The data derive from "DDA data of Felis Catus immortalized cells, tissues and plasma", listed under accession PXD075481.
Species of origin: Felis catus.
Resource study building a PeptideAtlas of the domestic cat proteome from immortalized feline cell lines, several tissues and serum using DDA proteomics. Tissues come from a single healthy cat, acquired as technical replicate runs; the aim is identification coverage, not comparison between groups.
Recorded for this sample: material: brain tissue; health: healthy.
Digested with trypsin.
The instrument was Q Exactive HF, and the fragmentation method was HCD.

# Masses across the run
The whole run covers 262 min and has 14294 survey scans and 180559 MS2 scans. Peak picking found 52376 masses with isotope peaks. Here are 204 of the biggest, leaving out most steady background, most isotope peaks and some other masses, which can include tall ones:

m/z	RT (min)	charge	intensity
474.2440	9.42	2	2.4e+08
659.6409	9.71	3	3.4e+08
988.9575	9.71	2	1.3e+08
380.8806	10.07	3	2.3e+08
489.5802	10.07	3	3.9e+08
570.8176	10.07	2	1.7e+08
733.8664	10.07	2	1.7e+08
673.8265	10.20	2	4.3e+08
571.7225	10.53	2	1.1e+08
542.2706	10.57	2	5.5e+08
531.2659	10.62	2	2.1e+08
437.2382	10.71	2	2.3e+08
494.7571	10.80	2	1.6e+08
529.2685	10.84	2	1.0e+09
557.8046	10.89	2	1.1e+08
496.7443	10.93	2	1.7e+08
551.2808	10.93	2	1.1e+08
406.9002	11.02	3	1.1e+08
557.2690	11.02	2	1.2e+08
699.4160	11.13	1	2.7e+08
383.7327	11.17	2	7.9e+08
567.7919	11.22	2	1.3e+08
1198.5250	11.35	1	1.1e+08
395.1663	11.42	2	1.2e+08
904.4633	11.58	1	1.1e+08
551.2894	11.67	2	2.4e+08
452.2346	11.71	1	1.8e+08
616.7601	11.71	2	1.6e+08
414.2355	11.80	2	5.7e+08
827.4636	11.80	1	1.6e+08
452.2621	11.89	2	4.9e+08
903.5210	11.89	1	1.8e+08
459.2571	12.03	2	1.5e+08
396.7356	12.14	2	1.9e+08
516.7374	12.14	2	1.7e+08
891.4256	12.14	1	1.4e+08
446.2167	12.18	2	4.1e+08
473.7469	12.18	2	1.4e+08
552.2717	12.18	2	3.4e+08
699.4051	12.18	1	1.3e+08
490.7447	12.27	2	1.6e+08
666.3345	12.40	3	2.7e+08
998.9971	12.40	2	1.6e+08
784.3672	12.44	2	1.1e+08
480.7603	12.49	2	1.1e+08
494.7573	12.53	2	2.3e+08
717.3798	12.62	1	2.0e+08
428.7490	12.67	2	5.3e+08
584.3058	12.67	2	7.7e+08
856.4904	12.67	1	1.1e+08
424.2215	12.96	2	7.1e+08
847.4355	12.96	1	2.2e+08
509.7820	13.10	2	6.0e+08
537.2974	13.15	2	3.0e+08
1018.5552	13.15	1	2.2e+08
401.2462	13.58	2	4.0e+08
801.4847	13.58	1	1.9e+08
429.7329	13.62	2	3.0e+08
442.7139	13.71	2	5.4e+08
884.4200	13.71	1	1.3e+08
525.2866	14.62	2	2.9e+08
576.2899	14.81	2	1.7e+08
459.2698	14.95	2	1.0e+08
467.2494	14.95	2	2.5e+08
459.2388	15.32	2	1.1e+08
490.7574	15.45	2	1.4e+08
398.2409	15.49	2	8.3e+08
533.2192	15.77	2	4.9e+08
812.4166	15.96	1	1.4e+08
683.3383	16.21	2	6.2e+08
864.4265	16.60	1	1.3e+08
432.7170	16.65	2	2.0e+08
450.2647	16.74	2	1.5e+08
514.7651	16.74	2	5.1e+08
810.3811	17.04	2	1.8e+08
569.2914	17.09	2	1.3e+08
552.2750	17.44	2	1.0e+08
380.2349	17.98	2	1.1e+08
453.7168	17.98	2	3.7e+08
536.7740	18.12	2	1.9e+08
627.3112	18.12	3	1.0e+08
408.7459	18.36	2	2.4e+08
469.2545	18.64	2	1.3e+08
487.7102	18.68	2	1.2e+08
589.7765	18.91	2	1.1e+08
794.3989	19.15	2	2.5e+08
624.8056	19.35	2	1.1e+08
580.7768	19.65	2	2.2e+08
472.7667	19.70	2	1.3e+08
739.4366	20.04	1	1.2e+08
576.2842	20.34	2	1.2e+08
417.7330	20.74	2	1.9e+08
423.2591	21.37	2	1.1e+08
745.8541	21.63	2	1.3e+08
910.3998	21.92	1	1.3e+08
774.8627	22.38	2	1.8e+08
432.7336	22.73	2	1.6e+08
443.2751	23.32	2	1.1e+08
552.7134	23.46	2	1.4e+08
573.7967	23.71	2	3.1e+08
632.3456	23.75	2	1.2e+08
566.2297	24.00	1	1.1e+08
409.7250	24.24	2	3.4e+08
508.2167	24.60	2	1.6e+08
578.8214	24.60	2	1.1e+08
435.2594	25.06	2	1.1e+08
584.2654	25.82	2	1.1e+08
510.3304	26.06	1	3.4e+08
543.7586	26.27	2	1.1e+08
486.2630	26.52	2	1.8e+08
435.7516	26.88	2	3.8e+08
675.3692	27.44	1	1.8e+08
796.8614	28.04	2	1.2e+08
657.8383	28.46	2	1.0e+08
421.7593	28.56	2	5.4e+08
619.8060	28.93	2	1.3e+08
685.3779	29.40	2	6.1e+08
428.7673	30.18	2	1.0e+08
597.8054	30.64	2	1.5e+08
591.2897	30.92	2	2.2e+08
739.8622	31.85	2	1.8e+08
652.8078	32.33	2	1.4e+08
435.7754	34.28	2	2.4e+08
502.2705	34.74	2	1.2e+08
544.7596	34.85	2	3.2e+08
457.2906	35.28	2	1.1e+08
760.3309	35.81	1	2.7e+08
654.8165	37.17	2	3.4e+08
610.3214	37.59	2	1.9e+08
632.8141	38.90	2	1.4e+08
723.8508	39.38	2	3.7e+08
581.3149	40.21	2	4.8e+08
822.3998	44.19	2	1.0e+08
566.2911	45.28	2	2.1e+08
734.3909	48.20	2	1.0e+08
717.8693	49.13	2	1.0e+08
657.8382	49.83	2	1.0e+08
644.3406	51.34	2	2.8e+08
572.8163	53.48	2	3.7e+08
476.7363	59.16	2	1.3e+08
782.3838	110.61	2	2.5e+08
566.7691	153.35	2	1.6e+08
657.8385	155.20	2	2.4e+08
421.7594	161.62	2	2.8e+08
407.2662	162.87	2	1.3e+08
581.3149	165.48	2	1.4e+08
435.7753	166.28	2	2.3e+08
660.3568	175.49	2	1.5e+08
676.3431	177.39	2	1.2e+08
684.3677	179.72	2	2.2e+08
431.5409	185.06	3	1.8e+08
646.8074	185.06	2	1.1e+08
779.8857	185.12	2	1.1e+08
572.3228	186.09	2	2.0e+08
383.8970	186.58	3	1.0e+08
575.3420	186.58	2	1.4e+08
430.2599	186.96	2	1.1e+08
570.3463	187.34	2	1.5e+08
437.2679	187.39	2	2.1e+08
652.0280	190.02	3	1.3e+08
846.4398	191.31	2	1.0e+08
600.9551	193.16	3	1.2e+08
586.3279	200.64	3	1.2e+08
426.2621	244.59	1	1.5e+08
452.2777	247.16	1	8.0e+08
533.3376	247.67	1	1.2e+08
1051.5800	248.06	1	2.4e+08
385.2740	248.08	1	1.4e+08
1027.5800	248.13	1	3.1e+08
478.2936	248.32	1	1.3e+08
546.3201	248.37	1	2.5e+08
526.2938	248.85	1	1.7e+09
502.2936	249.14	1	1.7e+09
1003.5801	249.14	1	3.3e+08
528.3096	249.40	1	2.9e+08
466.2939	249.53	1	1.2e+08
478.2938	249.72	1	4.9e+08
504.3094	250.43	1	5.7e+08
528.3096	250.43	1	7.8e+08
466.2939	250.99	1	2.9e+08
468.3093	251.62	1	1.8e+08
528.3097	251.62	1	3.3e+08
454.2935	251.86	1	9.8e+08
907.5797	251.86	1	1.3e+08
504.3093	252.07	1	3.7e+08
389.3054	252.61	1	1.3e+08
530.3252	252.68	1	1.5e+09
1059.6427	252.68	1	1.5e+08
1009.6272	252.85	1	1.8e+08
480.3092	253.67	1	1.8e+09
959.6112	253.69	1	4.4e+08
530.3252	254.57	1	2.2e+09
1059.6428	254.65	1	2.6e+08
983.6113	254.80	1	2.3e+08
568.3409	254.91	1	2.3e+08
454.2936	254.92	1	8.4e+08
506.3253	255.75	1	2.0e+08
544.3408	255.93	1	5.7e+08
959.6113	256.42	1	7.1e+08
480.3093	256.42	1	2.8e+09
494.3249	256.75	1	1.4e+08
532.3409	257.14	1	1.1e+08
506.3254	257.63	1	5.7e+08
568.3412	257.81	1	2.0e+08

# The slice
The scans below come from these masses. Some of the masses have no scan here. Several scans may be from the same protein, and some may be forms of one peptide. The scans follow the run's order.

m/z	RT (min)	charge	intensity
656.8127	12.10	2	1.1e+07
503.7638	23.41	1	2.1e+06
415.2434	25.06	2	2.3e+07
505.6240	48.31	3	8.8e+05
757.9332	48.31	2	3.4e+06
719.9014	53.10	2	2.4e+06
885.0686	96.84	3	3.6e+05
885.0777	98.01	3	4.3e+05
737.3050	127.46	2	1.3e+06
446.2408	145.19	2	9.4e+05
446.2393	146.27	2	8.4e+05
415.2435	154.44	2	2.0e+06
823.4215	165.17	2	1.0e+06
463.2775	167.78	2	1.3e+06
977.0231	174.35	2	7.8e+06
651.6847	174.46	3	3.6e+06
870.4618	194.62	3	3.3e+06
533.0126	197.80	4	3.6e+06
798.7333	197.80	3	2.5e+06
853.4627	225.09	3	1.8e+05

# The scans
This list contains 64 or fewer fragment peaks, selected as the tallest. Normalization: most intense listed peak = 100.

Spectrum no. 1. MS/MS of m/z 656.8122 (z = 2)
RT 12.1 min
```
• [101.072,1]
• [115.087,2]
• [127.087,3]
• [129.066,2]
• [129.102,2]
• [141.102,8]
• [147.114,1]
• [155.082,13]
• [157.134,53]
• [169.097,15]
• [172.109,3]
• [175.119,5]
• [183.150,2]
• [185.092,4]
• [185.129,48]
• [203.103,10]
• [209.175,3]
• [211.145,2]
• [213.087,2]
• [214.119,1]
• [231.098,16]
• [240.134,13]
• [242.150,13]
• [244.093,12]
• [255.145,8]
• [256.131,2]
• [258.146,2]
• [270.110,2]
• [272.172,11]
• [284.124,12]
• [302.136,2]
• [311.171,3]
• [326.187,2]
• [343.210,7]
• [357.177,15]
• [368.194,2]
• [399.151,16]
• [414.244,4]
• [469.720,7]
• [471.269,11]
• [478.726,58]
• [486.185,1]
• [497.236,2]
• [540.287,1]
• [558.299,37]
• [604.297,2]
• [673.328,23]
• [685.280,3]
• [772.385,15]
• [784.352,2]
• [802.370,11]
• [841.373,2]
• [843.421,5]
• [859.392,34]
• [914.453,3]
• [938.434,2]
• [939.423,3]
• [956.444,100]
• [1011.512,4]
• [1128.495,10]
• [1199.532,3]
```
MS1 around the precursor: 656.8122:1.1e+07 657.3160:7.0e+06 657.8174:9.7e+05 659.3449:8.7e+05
Ions assigned: 175.119 (y1); 272.172 (y2); 343.210 (y3); 414.244 (y4); 471.269 (y5); 558.299 (y6); 673.328 (y7); 802.370 (y8); 859.392 (y9); 956.444 (y10); 478.726 (y10++); 1128.495 (y12); 1199.532 (y13); 185.129 (b2); 242.150 (b3); 357.177 (b4); 255.145 (y2-NH3); 326.187 (y3-NH3); 540.287 (y6-H2O); 784.352 (y8-H2O); 938.434 (y10-H2O); 939.423 (y10-NH3); 469.720 (y10-H2O++); 157.134 (a2); 101.072 (AG-CO internal); 127.087 (PG-CO internal); 129.066 (AG internal); 141.102 (AP-CO internal); 155.082 (PG internal); 169.097 (AP internal); 185.092 (DP-CO internal); 213.087 (DP internal); 240.134 (AAP internal); 244.093 (AGD internal); 270.110 (GDP internal); 284.124 (PGE internal); 399.151 (DPGE internal); 486.185 (PGEDS internal)
Sequence: LAGDPGEDSGAAPR - 0.99

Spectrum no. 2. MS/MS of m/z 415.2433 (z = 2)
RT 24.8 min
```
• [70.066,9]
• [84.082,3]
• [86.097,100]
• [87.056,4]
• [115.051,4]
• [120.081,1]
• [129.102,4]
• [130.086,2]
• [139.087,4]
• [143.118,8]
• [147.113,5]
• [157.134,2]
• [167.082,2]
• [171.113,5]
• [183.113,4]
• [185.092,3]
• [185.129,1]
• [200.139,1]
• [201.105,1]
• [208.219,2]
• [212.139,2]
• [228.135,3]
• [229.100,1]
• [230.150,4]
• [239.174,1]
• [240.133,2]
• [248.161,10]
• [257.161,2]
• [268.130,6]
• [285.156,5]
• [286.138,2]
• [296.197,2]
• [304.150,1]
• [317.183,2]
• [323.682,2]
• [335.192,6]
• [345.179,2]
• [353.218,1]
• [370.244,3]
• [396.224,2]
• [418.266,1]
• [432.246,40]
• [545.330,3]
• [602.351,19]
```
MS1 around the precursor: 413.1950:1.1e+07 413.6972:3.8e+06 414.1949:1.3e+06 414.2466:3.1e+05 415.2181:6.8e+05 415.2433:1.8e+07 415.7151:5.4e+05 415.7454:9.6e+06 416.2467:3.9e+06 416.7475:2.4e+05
Ions assigned: 147.113 (y1); 248.161 (y2); 335.192 (y3); 432.246 (y4); 545.330 (y5); 602.351 (y6); 115.051 (b2); 228.135 (b3); 285.156 (b4); 129.102 (y1-H2O); 130.086 (y1-NH3); 230.150 (y2-H2O); 317.183 (y3-H2O); 87.056 (a2); 200.139 (a3); 257.161 (a4); 143.118 (GL-CO internal); 167.082 (PS-H2O internal); 171.113 (GL internal); 185.092 (PS internal); 268.130 (PST-H2O internal); 286.138 (PST internal); 70.066 (P immonium); 84.082 (K-NH3 immonium); 86.097 (L/I immonium)
Sequence: GGLGLPSTK - 0.99

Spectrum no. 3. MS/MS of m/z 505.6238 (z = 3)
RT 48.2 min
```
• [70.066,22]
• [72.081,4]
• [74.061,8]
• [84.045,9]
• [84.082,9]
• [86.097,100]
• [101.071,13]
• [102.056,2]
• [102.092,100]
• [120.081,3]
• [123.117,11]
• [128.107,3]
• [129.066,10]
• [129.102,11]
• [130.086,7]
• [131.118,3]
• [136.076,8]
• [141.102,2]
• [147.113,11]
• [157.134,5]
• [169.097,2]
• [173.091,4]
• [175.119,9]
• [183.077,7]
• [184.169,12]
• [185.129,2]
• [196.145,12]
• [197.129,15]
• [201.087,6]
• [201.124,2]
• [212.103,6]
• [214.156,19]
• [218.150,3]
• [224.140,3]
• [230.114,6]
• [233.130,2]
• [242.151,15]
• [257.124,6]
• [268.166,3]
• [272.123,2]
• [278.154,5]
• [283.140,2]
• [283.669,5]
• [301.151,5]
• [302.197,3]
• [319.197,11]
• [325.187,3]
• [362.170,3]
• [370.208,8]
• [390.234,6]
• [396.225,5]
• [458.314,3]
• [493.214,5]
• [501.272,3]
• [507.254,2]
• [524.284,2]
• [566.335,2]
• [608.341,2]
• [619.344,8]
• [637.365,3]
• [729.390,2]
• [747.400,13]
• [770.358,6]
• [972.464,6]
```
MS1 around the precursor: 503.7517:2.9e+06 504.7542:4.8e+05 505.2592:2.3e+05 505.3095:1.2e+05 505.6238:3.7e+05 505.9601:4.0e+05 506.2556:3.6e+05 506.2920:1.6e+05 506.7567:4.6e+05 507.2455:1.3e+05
Ions assigned: 147.113 (y1); 74.061 (y1++); 218.150 (y2); 319.197 (y3); 390.234 (y4); 619.344 (y6); 747.400 (y8); 637.365 (y13++); 242.151 (b2); 370.208 (b3); 129.102 (y1-H2O); 130.086 (y1-NH3); 201.124 (y2-NH3); 501.272 (y5-NH3); 729.390 (y8-H2O); 224.140 (b2-H2O); 566.335 (b5-H2O); 214.156 (a2); 212.103 (GAT-H2O internal); 230.114 (GAT internal); 283.140 (ATQ-H2O internal); 301.151 (ATQ internal); 84.045 (Q-NH3 immonium); 84.082 (K-NH3 immonium); 86.097 (L/I immonium); 101.071 (Q immonium)
Sequence: IQQLTALGATQATAK - 0.99

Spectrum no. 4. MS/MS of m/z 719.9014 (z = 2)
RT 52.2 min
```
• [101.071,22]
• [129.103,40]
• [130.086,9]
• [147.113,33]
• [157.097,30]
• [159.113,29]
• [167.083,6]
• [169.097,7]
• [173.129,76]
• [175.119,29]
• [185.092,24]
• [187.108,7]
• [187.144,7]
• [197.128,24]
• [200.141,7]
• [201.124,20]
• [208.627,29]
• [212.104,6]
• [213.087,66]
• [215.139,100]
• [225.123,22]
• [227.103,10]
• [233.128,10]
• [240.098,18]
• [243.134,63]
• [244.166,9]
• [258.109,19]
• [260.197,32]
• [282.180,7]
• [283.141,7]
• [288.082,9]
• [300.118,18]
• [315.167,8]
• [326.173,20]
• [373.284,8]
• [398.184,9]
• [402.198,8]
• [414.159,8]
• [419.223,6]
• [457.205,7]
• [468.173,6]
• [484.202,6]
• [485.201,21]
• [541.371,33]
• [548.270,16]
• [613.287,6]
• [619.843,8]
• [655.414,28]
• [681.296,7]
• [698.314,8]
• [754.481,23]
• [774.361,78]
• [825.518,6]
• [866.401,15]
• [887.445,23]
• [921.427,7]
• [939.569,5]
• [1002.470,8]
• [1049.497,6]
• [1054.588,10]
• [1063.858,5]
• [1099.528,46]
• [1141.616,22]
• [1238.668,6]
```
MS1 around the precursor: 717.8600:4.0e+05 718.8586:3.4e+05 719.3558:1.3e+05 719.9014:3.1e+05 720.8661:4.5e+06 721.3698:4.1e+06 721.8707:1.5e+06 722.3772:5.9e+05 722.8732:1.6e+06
Ions assigned: 147.113 (y1); 260.197 (y2); 373.284 (y3); 541.371 (y5); 655.414 (y6); 754.481 (y7); 825.518 (y8); 939.569 (y9); 1054.588 (y10); 1141.616 (y11); 1238.668 (y12); 619.843 (y12++); 201.124 (b2); 129.103 (y1-H2O); 130.086 (y1-NH3); 1049.497 (b11-NH3); 173.129 (a2); 282.180 (PAI internal); 283.141 (NPA internal); 300.118 (PSD internal); 414.159 (PSDN internal); 485.201 (PSDNA internal)
Sequence: TVPSDNAVNPAILK - 0.99
Likely interfering peptide: EIVPDIPEEQGSK (2+), giving 243.134 (b2); 419.223 (y4); 548.270 (y5); 774.361 (y7); 887.445 (y8); 1002.470 (y9); 1099.528 (y10)

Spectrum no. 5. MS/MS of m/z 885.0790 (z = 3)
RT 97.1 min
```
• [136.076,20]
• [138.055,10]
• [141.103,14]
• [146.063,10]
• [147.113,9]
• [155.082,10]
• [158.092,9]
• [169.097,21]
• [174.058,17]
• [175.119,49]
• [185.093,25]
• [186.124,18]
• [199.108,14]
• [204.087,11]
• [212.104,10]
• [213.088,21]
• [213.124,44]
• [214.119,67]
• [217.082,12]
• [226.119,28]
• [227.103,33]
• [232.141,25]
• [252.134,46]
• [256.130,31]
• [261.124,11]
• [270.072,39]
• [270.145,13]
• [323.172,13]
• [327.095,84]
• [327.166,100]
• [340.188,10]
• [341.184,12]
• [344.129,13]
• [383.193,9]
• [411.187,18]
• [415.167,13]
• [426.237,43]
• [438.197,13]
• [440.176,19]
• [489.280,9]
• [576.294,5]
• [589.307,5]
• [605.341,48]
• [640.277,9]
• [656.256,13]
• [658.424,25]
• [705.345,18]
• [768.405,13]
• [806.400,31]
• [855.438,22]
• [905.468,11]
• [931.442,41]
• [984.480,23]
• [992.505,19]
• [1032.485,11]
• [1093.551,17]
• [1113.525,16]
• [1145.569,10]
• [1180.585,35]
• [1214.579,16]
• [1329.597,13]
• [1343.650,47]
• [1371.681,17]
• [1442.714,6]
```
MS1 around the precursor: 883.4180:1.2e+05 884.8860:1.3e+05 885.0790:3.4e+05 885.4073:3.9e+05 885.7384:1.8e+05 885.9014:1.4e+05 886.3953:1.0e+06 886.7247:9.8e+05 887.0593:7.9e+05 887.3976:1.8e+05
Ions assigned: 147.113 (y1); 576.294 (y5); 705.345 (y6); 931.442 (y8); 1032.485 (y9); 1145.569 (y10); 1371.681 (y12); 1442.714 (y13); 174.058 (b1); 146.063 (a1)
Sequence: [+42.0106]-MEPATAPQPDMAPELTPEEEQATK - 0.90

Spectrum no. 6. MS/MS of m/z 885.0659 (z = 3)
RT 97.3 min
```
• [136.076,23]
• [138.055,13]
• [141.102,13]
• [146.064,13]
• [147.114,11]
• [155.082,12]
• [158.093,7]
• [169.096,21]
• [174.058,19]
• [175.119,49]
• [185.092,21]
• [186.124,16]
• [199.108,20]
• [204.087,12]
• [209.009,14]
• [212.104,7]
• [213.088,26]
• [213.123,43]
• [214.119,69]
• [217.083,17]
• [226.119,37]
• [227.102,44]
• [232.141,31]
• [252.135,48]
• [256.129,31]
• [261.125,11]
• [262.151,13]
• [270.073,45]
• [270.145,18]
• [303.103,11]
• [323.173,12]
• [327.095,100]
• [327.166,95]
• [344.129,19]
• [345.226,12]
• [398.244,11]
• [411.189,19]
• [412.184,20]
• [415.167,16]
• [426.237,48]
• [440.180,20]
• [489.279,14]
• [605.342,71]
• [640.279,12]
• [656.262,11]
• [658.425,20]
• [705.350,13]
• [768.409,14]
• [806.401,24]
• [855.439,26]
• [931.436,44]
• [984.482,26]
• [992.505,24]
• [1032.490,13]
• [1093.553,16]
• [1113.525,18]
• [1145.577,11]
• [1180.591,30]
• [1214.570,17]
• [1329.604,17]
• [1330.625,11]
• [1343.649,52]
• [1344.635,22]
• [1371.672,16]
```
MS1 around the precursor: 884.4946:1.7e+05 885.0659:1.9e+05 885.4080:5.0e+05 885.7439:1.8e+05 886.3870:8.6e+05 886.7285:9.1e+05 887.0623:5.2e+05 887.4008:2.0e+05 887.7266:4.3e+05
The same precursor as scan 5 and at about the same time. Shared peaks include scan 5's b1, y1, y6, y8, y9, y10 and y12.
Ions assigned: 147.114 (y1); 705.350 (y6); 931.436 (y8); 1032.490 (y9); 1145.577 (y10); 1371.672 (y12); 174.058 (b1); 303.103 (b2); 146.064 (a1)
Sequence: [+42.0106]-MEPATAPQPDMAPELTPEEEQATK - 0.90

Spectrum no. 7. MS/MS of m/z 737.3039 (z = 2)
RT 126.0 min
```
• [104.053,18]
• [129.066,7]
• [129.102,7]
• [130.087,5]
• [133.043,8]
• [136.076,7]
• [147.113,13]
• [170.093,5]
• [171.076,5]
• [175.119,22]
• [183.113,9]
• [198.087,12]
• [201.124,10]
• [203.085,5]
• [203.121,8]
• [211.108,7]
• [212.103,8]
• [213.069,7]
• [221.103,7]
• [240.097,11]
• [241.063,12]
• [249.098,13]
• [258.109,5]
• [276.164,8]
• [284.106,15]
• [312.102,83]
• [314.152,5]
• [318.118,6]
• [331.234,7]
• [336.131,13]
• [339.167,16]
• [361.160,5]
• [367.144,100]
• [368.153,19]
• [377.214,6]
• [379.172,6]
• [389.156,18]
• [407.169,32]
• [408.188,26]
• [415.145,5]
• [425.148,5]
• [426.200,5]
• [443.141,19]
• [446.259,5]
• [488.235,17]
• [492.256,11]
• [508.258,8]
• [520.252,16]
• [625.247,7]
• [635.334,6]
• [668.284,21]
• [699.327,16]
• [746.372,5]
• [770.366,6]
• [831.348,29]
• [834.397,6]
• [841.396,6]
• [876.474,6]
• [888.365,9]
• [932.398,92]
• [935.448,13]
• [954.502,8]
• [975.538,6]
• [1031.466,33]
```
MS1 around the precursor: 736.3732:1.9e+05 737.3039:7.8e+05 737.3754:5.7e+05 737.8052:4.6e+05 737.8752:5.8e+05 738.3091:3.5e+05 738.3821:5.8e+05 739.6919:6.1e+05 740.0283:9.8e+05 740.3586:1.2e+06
Ions assigned: 175.119 (y1); 276.164 (y2); 377.214 (y3); 508.258 (y4); 668.284 (y5); 831.348 (y6); 932.398 (y7); 1031.466 (y8); 241.063 (b2); 312.102 (b3); 443.141 (b4); 407.169 (y6-H2O++); 625.247 (b6-H2O); 213.069 (a2); 284.106 (a3); 415.145 (a4); 183.113 (VT-H2O internal); 201.124 (VT internal); 203.085 (AM internal); 425.148 (TYC[+57.0215] internal); 104.053 (M immonium); 133.043 (C(cam) immonium); 136.076 (Y immonium)
Sequence: C[+39.9949]PAMVTYC[+57.0215]MTTR - 0.75

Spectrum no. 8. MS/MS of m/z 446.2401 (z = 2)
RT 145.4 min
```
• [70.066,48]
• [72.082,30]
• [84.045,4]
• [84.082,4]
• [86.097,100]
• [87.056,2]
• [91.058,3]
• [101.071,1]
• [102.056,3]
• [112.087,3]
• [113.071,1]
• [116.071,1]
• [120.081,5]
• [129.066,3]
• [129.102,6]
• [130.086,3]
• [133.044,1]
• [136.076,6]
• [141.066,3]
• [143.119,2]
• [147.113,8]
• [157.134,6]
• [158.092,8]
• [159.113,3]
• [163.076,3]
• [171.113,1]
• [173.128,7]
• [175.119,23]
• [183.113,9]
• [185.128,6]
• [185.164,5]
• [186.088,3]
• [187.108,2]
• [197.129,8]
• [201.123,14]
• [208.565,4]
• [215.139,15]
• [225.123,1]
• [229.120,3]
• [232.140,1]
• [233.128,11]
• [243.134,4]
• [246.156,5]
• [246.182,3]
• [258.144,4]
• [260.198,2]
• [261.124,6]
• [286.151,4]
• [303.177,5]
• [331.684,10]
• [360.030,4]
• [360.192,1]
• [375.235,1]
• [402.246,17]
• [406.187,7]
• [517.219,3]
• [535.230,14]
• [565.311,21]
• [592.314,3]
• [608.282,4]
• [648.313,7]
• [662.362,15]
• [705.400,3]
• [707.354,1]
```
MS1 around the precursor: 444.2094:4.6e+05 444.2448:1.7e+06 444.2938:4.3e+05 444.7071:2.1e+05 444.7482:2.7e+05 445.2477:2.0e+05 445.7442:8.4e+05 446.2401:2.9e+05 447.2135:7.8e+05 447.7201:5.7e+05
Ions assigned: 175.119 (y1); 246.156 (y2); 303.177 (y3); 608.282 (y6); 707.354 (y7); 185.128 (b2); 158.092 (y1-NH3); 286.151 (y3-NH3); 157.134 (a2); 258.144 (AVS internal); 72.082 (V immonium); 86.097 (L/I immonium); 112.087 (R-NH3 immonium)
Sequence: LAVSSMGAR - 0.90; alternatively LDPYVQR picked at isotope +1 - 0.05
Another sequence also explains some of the peaks.

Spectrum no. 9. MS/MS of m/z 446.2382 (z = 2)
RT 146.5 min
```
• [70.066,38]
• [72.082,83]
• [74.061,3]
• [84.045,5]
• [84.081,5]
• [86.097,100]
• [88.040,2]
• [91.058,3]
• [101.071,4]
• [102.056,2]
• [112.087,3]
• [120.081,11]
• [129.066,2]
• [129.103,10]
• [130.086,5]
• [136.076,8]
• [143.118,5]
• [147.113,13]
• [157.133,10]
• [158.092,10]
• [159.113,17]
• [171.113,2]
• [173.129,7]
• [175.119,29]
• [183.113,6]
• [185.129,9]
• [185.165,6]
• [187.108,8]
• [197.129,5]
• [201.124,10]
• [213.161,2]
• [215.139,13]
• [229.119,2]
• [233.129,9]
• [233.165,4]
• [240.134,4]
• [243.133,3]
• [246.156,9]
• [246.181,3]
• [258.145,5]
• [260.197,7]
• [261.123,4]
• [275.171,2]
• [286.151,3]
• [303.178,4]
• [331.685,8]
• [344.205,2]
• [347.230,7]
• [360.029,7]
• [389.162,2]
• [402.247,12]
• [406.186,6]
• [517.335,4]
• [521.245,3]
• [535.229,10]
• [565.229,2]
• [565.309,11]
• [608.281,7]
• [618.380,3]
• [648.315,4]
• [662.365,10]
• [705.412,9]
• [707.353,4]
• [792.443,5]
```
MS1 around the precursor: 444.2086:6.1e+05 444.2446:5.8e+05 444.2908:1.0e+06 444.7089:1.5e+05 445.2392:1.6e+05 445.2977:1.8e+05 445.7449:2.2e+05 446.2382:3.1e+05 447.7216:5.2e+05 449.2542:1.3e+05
Same precursor as scan 8. The peaks in common include that scan's b2, y1, y2, y3, y6 and y7.
Ions assigned: 175.119 (y1); 246.156 (y2); 303.178 (y3); 521.245 (y5); 608.281 (y6); 707.353 (y7); 185.129 (b2); 158.092 (y1-NH3); 286.151 (y3-NH3); 157.133 (a2); 101.071 (GA-CO internal); 129.066 (GA internal); 143.118 (AV-CO internal); 171.113 (AV internal); 240.134 (AVS-H2O internal); 258.145 (AVS internal); 72.082 (V immonium); 86.097 (L/I immonium); 112.087 (R-NH3 immonium)
Sequence: LAVSSMGAR - 0.99
Likely interfering peptide: VSSTGLSLK (2+), giving 147.113 (y1); 187.108 (b2); 260.197 (y2); 347.230 (y3); 517.335 (y5); 618.380 (y6); 705.412 (y7); 792.443 (y8)

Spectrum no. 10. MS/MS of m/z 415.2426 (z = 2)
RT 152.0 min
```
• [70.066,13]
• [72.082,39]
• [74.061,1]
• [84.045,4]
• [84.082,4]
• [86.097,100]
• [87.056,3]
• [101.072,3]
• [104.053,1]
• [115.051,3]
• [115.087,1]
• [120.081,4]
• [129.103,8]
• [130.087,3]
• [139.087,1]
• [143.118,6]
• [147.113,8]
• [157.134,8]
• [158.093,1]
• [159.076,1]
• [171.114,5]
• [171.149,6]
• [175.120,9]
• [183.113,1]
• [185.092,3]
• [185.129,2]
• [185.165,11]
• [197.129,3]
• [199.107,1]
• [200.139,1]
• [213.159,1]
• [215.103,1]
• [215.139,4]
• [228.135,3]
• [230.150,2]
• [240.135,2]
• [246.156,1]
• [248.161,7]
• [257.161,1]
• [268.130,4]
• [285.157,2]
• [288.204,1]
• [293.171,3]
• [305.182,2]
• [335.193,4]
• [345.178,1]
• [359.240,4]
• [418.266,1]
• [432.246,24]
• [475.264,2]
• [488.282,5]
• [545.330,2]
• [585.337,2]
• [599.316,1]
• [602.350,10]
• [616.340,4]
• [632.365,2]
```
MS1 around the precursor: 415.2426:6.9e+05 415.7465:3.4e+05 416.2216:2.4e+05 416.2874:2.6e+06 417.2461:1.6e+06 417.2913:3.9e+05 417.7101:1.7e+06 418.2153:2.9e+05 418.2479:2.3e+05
Same precursor as scan 2, but 127 min later. Shared peaks include that scan's b3, b4, y1, y2, y3, y4, y5 and y6.
Ions assigned: 147.113 (y1); 248.161 (y2); 335.193 (y3); 432.246 (y4); 545.330 (y5); 602.350 (y6); 115.051 (b2); 228.135 (b3); 285.157 (b4); 129.103 (y1-H2O); 130.087 (y1-NH3); 230.150 (y2-H2O); 87.056 (a2); 200.139 (a3); 257.161 (a4); 143.118 (GL-CO internal); 171.114 (GL internal); 185.092 (PS internal); 70.066 (P immonium); 74.061 (T immonium); 84.082 (K-NH3 immonium); 86.097 (L/I immonium)
Sequence: GGLGLPSTK - 0.99

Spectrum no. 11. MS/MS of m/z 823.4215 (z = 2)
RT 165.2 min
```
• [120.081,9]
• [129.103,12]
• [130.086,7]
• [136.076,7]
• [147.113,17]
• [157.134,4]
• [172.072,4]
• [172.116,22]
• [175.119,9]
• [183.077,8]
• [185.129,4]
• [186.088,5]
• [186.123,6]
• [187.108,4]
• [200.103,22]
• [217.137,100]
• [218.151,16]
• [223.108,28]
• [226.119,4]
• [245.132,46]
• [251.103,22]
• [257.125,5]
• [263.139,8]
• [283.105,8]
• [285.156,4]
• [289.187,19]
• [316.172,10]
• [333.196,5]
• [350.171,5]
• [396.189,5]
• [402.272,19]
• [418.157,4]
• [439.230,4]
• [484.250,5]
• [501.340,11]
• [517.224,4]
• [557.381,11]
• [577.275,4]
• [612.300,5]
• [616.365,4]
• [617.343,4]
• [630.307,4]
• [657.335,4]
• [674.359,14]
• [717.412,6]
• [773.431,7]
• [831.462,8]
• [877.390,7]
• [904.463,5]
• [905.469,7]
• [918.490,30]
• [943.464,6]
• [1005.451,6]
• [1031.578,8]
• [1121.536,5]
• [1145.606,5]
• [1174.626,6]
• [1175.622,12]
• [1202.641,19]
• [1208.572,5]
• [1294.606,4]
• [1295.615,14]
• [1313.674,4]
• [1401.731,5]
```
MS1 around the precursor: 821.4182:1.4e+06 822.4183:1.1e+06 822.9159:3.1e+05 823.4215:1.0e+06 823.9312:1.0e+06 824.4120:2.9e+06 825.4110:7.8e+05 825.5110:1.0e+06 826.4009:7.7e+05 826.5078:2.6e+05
Ions assigned: 147.113 (y1); 218.151 (y2); 289.187 (y3); 402.272 (y4); 501.340 (y5); 616.365 (y6); 717.412 (y7); 831.462 (y8); 918.490 (y9); 1031.578 (y10); 1145.606 (y11); 1202.641 (y12); 1401.731 (y14); 245.132 (b2); 316.172 (b3); 129.103 (y1-H2O); 130.086 (y1-NH3); 1313.674 (y13-NH3); 657.335 (y13-NH3++); 217.137 (a2); 157.134 (IA-CO internal); 172.072 (GN internal); 185.129 (IA internal); 186.088 (QG internal); 200.103 (AQ internal); 257.125 (AQG internal); 285.156 (GNL internal); 418.157 (SNTD internal)
Sequence: MIAQGNLSNTDVLAAK - 0.90

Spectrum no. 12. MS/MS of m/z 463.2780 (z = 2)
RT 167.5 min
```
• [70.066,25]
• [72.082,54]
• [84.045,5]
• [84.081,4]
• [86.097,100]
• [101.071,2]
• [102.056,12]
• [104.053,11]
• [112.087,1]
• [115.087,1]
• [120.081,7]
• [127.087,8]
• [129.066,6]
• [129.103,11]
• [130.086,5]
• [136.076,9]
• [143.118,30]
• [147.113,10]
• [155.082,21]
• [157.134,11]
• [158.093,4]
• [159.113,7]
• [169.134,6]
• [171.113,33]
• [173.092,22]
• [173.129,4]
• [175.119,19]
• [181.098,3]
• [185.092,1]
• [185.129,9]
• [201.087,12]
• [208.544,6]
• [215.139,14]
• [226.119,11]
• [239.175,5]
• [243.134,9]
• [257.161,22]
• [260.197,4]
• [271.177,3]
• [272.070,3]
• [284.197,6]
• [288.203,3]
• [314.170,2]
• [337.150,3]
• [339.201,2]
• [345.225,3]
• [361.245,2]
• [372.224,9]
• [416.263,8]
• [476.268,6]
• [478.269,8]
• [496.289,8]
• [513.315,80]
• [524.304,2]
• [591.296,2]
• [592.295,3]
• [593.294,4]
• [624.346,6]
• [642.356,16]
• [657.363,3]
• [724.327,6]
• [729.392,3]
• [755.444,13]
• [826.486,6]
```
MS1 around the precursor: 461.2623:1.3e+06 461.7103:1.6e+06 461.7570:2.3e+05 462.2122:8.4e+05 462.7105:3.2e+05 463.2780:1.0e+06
Ions assigned: 175.119 (y1); 288.203 (y2); 416.263 (y4); 513.315 (y5); 257.161 (y5++); 642.356 (y6); 755.444 (y7); 826.486 (y8); 171.113 (b2); 284.197 (b3); 158.093 (y1-NH3); 271.177 (y2-NH3); 496.289 (y5-NH3); 624.346 (y6-H2O); 143.118 (a2); 101.071 (GA-CO internal); 127.087 (PG-CO internal); 129.066 (GA internal); 155.082 (PG internal); 157.134 (AI-CO internal); 185.129 (AI internal); 215.139 (IE-CO internal); 226.119 (PGA internal); 243.134 (IE internal); 314.170 (AIE internal); 339.201 (PGAL internal); 70.066 (P immonium); 72.082 (V immonium); 84.045 (E-H2O immonium); 86.097 (L/I immonium); 102.056 (E immonium); 112.087 (R-NH3 immonium)
Sequence: VAIEPGALR - 0.99

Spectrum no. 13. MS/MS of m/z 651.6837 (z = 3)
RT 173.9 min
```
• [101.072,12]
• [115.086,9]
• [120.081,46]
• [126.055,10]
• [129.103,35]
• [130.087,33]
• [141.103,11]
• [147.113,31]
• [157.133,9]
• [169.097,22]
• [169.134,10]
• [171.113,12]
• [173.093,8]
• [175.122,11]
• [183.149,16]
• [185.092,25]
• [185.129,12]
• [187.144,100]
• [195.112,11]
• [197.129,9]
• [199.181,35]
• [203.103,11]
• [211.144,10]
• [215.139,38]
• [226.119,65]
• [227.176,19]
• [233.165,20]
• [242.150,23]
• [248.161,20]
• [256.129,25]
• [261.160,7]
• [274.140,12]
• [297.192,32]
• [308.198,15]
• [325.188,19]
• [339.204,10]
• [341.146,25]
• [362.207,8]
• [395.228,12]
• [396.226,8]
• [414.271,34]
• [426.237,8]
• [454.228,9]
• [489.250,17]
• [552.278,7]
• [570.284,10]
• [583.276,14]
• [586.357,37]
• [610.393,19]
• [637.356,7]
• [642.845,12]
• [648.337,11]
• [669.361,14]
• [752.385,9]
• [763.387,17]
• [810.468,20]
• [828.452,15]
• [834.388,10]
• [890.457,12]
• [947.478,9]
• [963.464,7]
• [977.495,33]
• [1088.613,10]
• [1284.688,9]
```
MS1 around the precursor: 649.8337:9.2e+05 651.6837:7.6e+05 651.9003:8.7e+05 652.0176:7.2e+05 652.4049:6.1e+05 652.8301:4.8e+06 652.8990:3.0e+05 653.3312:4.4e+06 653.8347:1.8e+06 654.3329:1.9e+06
Ions assigned: 147.113 (y1); 248.161 (y2); 395.228 (y3); 637.356 (y5); 752.385 (y6); 977.495 (y8); 489.250 (y8++); 1284.688 (y11); 642.845 (y11++); 203.103 (b2); 274.140 (b3); 570.284 (b7); 669.361 (b8); 129.103 (y1-H2O); 130.087 (y1-NH3); 185.092 (b2-H2O); 256.129 (b3-H2O); 552.278 (b7-H2O); 226.119 (PAG internal); 308.198 (PPL internal); 325.188 (PAGV internal); 339.204 (LPQ internal); 341.146 (PQD internal); 454.228 (LPQD internal); 583.276 (PQDLE internal); 648.337 (PPLPQD internal); 101.072 (Q immonium); 120.081 (F immonium)
Sequence: TTAAPAGVPPLPQDLEFTK - 0.99
Likely interfering peptide: TIFINQPQLTK (2+), giving 215.139 (b2); 362.207 (b3); 586.357 (y5); 828.452 (y7); 1088.613 (y9)

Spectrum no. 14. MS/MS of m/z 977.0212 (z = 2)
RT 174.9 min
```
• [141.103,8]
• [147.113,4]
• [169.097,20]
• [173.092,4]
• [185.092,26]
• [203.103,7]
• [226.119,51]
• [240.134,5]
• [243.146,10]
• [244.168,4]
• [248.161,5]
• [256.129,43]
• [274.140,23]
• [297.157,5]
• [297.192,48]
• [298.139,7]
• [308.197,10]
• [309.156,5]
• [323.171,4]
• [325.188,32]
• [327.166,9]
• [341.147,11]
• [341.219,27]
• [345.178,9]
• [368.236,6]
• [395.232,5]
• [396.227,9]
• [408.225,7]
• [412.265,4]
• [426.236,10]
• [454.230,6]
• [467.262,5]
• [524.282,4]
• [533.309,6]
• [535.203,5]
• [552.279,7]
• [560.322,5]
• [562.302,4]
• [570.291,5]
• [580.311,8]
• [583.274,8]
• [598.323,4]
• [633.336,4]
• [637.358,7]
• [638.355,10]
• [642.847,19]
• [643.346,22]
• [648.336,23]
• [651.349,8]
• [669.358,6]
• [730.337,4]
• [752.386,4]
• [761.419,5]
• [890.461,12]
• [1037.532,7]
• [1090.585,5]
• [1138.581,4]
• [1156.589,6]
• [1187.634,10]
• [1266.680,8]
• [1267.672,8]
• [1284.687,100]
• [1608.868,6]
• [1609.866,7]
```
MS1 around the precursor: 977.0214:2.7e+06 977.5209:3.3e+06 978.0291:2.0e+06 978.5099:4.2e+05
Same neutral mass as scan 13, at another charge. Shared peaks include that scan's b8, y1, y2, y3, y5, y6, y11 and y11++.
Ions assigned: 147.113 (y1); 248.161 (y2); 395.232 (y3); 637.358 (y5); 752.386 (y6); 1090.585 (y9); 1187.634 (y10); 1284.687 (y11); 642.847 (y11++); 1608.868 (y15); 203.103 (b2); 274.140 (b3); 345.178 (b4); 570.291 (b7); 669.358 (b8); 1266.680 (y11-H2O); 185.092 (b2-H2O); 256.129 (b3-H2O); 327.166 (b4-H2O); 552.279 (b7-H2O); 651.349 (b8-H2O); 141.103 (AP-CO internal); 169.097 (AP internal); 173.092 (TA internal); 226.119 (PQ internal); 240.134 (AAP internal); 297.157 (APAG internal); 308.197 (PPL internal); 325.188 (PAGV internal); 341.147 (PQD internal); 454.230 (LPQD internal); 533.309 (PPLPQ internal); 583.274 (PQDLE internal); 648.336 (PPLPQD internal); 730.337 (PQDLEF internal); 643.346 (y11++ M+1); 1609.866 (y15 M+1)
Sequence: TTAAPAGVPPLPQDLEFTK - 0.99

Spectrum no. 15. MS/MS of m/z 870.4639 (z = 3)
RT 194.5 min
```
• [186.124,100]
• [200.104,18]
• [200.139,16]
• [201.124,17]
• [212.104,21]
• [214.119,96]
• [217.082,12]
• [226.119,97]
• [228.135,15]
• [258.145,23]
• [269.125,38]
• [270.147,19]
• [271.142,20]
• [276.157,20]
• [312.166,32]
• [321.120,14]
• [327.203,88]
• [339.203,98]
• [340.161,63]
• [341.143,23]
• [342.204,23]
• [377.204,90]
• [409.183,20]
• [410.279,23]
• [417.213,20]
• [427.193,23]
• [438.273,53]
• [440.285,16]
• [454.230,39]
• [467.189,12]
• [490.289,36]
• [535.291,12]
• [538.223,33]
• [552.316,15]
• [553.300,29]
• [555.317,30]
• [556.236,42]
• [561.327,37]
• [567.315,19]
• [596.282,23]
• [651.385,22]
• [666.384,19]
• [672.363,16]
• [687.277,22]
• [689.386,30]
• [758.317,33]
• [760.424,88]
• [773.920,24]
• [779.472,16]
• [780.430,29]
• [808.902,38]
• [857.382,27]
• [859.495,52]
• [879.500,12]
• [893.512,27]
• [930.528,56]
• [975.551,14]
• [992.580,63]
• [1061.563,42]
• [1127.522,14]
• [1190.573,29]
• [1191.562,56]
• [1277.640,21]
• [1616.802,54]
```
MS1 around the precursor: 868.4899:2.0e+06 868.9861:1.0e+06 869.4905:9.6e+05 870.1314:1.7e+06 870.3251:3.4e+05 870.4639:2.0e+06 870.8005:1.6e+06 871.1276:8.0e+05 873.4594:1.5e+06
Ions assigned: none
Sequence: unknown

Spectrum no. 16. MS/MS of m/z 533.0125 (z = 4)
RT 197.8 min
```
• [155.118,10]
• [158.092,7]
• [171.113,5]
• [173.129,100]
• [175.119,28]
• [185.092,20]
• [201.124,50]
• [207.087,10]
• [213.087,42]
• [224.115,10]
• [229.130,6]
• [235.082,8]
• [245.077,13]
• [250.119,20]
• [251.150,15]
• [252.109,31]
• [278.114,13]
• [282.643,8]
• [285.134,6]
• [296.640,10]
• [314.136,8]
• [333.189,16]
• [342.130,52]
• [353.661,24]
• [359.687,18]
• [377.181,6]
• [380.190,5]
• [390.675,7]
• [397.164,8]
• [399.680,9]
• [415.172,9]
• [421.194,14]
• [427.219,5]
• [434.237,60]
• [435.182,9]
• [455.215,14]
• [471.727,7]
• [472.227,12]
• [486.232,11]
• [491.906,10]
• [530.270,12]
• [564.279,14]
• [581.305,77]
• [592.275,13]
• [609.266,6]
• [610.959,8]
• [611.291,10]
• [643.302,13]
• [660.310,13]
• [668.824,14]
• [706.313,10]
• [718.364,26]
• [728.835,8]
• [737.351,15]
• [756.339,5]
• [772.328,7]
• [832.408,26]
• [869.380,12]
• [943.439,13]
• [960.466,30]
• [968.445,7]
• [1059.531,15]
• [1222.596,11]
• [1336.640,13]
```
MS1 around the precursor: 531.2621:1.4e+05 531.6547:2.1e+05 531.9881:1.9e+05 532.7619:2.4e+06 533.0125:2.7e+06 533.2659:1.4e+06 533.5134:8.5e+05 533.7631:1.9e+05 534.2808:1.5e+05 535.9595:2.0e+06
Ions assigned: 175.119 (y1); 333.189 (y3); 434.237 (y4); 581.305 (y5); 718.364 (y6); 359.687 (y6++); 832.408 (y7); 960.466 (y8); 1059.531 (y9); 530.270 (y9++); 1222.596 (y10); 1336.640 (y11); 668.824 (y11++); 737.351 (y12++); 491.906 (y12+++); 610.959 (y15+++); 643.302 (y16+++); 201.124 (b2); 158.092 (y1-NH3); 229.130 (y2-NH3); 564.279 (y5-NH3); 282.643 (y5-NH3++); 943.439 (y8-NH3); 471.727 (y8-H2O++); 472.227 (y8-NH3++); 660.310 (y11-NH3++); 728.835 (y12-NH3++); 968.445 (b17-H2O++); 173.129 (a2); 185.092 (PD-CO internal); 213.087 (PD internal); 224.115 (HN-CO internal); 245.077 (DE internal); 250.119 (NY-CO internal); 251.150 (LH internal); 252.109 (HN internal); 278.114 (NY internal); 285.134 (HF internal); 314.136 (TPD internal); 342.130 (PDE internal); 377.181 (NYV internal); 380.190 (ELH internal); 415.172 (HNY internal); 455.215 (PDEL internal); 592.275 (PDELH internal); 706.313 (PDELHN internal); 611.291 (y15+++ M+1)
Sequence: VTPDELHNYVQNHFTSAR picked at isotope +1 - 0.99

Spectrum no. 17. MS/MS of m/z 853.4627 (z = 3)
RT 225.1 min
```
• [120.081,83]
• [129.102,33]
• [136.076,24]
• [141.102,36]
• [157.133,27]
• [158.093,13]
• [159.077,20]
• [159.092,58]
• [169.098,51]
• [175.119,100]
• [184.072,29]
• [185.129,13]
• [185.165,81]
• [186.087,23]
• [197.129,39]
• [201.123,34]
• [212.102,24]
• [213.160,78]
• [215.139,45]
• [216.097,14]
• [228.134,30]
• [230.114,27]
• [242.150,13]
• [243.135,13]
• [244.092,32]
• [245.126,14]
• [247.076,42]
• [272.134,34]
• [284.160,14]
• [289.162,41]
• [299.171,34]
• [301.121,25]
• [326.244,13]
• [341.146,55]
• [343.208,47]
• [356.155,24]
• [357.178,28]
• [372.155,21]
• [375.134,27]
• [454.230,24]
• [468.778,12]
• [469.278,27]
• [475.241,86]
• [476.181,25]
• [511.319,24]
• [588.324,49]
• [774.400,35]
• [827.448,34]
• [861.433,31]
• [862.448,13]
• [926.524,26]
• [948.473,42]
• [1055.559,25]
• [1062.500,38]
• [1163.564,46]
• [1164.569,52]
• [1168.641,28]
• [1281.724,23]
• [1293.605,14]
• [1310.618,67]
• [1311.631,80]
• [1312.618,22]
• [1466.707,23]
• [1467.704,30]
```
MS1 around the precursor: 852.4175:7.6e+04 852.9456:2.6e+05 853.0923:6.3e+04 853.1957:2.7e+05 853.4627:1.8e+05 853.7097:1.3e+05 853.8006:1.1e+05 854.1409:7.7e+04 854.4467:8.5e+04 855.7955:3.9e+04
Ions assigned: 175.119 (y1); 343.208 (y3); 827.448 (y7); 926.524 (y8); 1055.559 (y9); 1168.641 (y10); 1281.724 (y11); 169.098 (b2); 158.093 (y1-NH3); 141.102 (a2); 284.160 (PVS internal); 341.146 (PEN internal); 357.178 (INE internal); 454.230 (NELP internal); 120.081 (F immonium)
Sequence: APVSINELPENILLEVFTHVPAR - 0.90

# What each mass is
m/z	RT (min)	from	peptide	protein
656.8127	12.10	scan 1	LAGDPGEDSGAAPR	PDXP
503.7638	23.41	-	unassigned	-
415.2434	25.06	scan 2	GGLGLPSTK	UQCRC2
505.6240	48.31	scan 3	IQQLTALGATQATAK	PFDN5
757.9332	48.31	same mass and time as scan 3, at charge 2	IQQLTALGATQATAK	PFDN5
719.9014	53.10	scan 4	TVPSDNAVNPAILK	GABBR2
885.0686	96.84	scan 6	[+42.0106]-MEPATAPQPDMAPELTPEEEQATK	PTPN9
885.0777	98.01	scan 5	[+42.0106]-MEPATAPQPDMAPELTPEEEQATK	PTPN9
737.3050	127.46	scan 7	C[+39.9949]PAMVTYC[+57.0215]MTTR (uncertain)	LYNX1, if the peptide is right
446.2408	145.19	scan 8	LAVSSMGAR	PTPN9
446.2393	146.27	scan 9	LAVSSMGAR	PTPN9
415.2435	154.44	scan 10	GGLGLPSTK	UQCRC2
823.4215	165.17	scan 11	MIAQGNLSNTDVLAAK	UQCRC2
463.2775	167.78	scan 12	VAIEPGALR	SORD
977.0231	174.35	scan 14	TTAAPAGVPPLPQDLEFTK	UQCRC2
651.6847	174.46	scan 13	TTAAPAGVPPLPQDLEFTK	UQCRC2
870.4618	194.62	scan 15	unassigned	-
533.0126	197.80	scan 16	VTPDELHNYVQNHFTSAR picked at isotope +1	UQCRC2
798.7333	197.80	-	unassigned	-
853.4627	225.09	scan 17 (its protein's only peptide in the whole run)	APVSINELPENILLEVFTHVPAR	FBXO6 (rests on one peptide)

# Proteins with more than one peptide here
- Scans 2, 10, 11, 13, 14 and 16: 4 peptides of Ubiquinol-cytochrome c reductase core protein 2 (UQCRC2, A0ABI7YQ76). These scans cover residues 24-42, 200-217, 242-250 and 360-375 of its 453 residues.
- Scans 5, 6, 8 and 9: 2 peptides of protein-tyrosine-phosphatase (PTPN9, A0ABI7ZW39). These scans cover residues 1-24 and 493-501 of its 593 residues.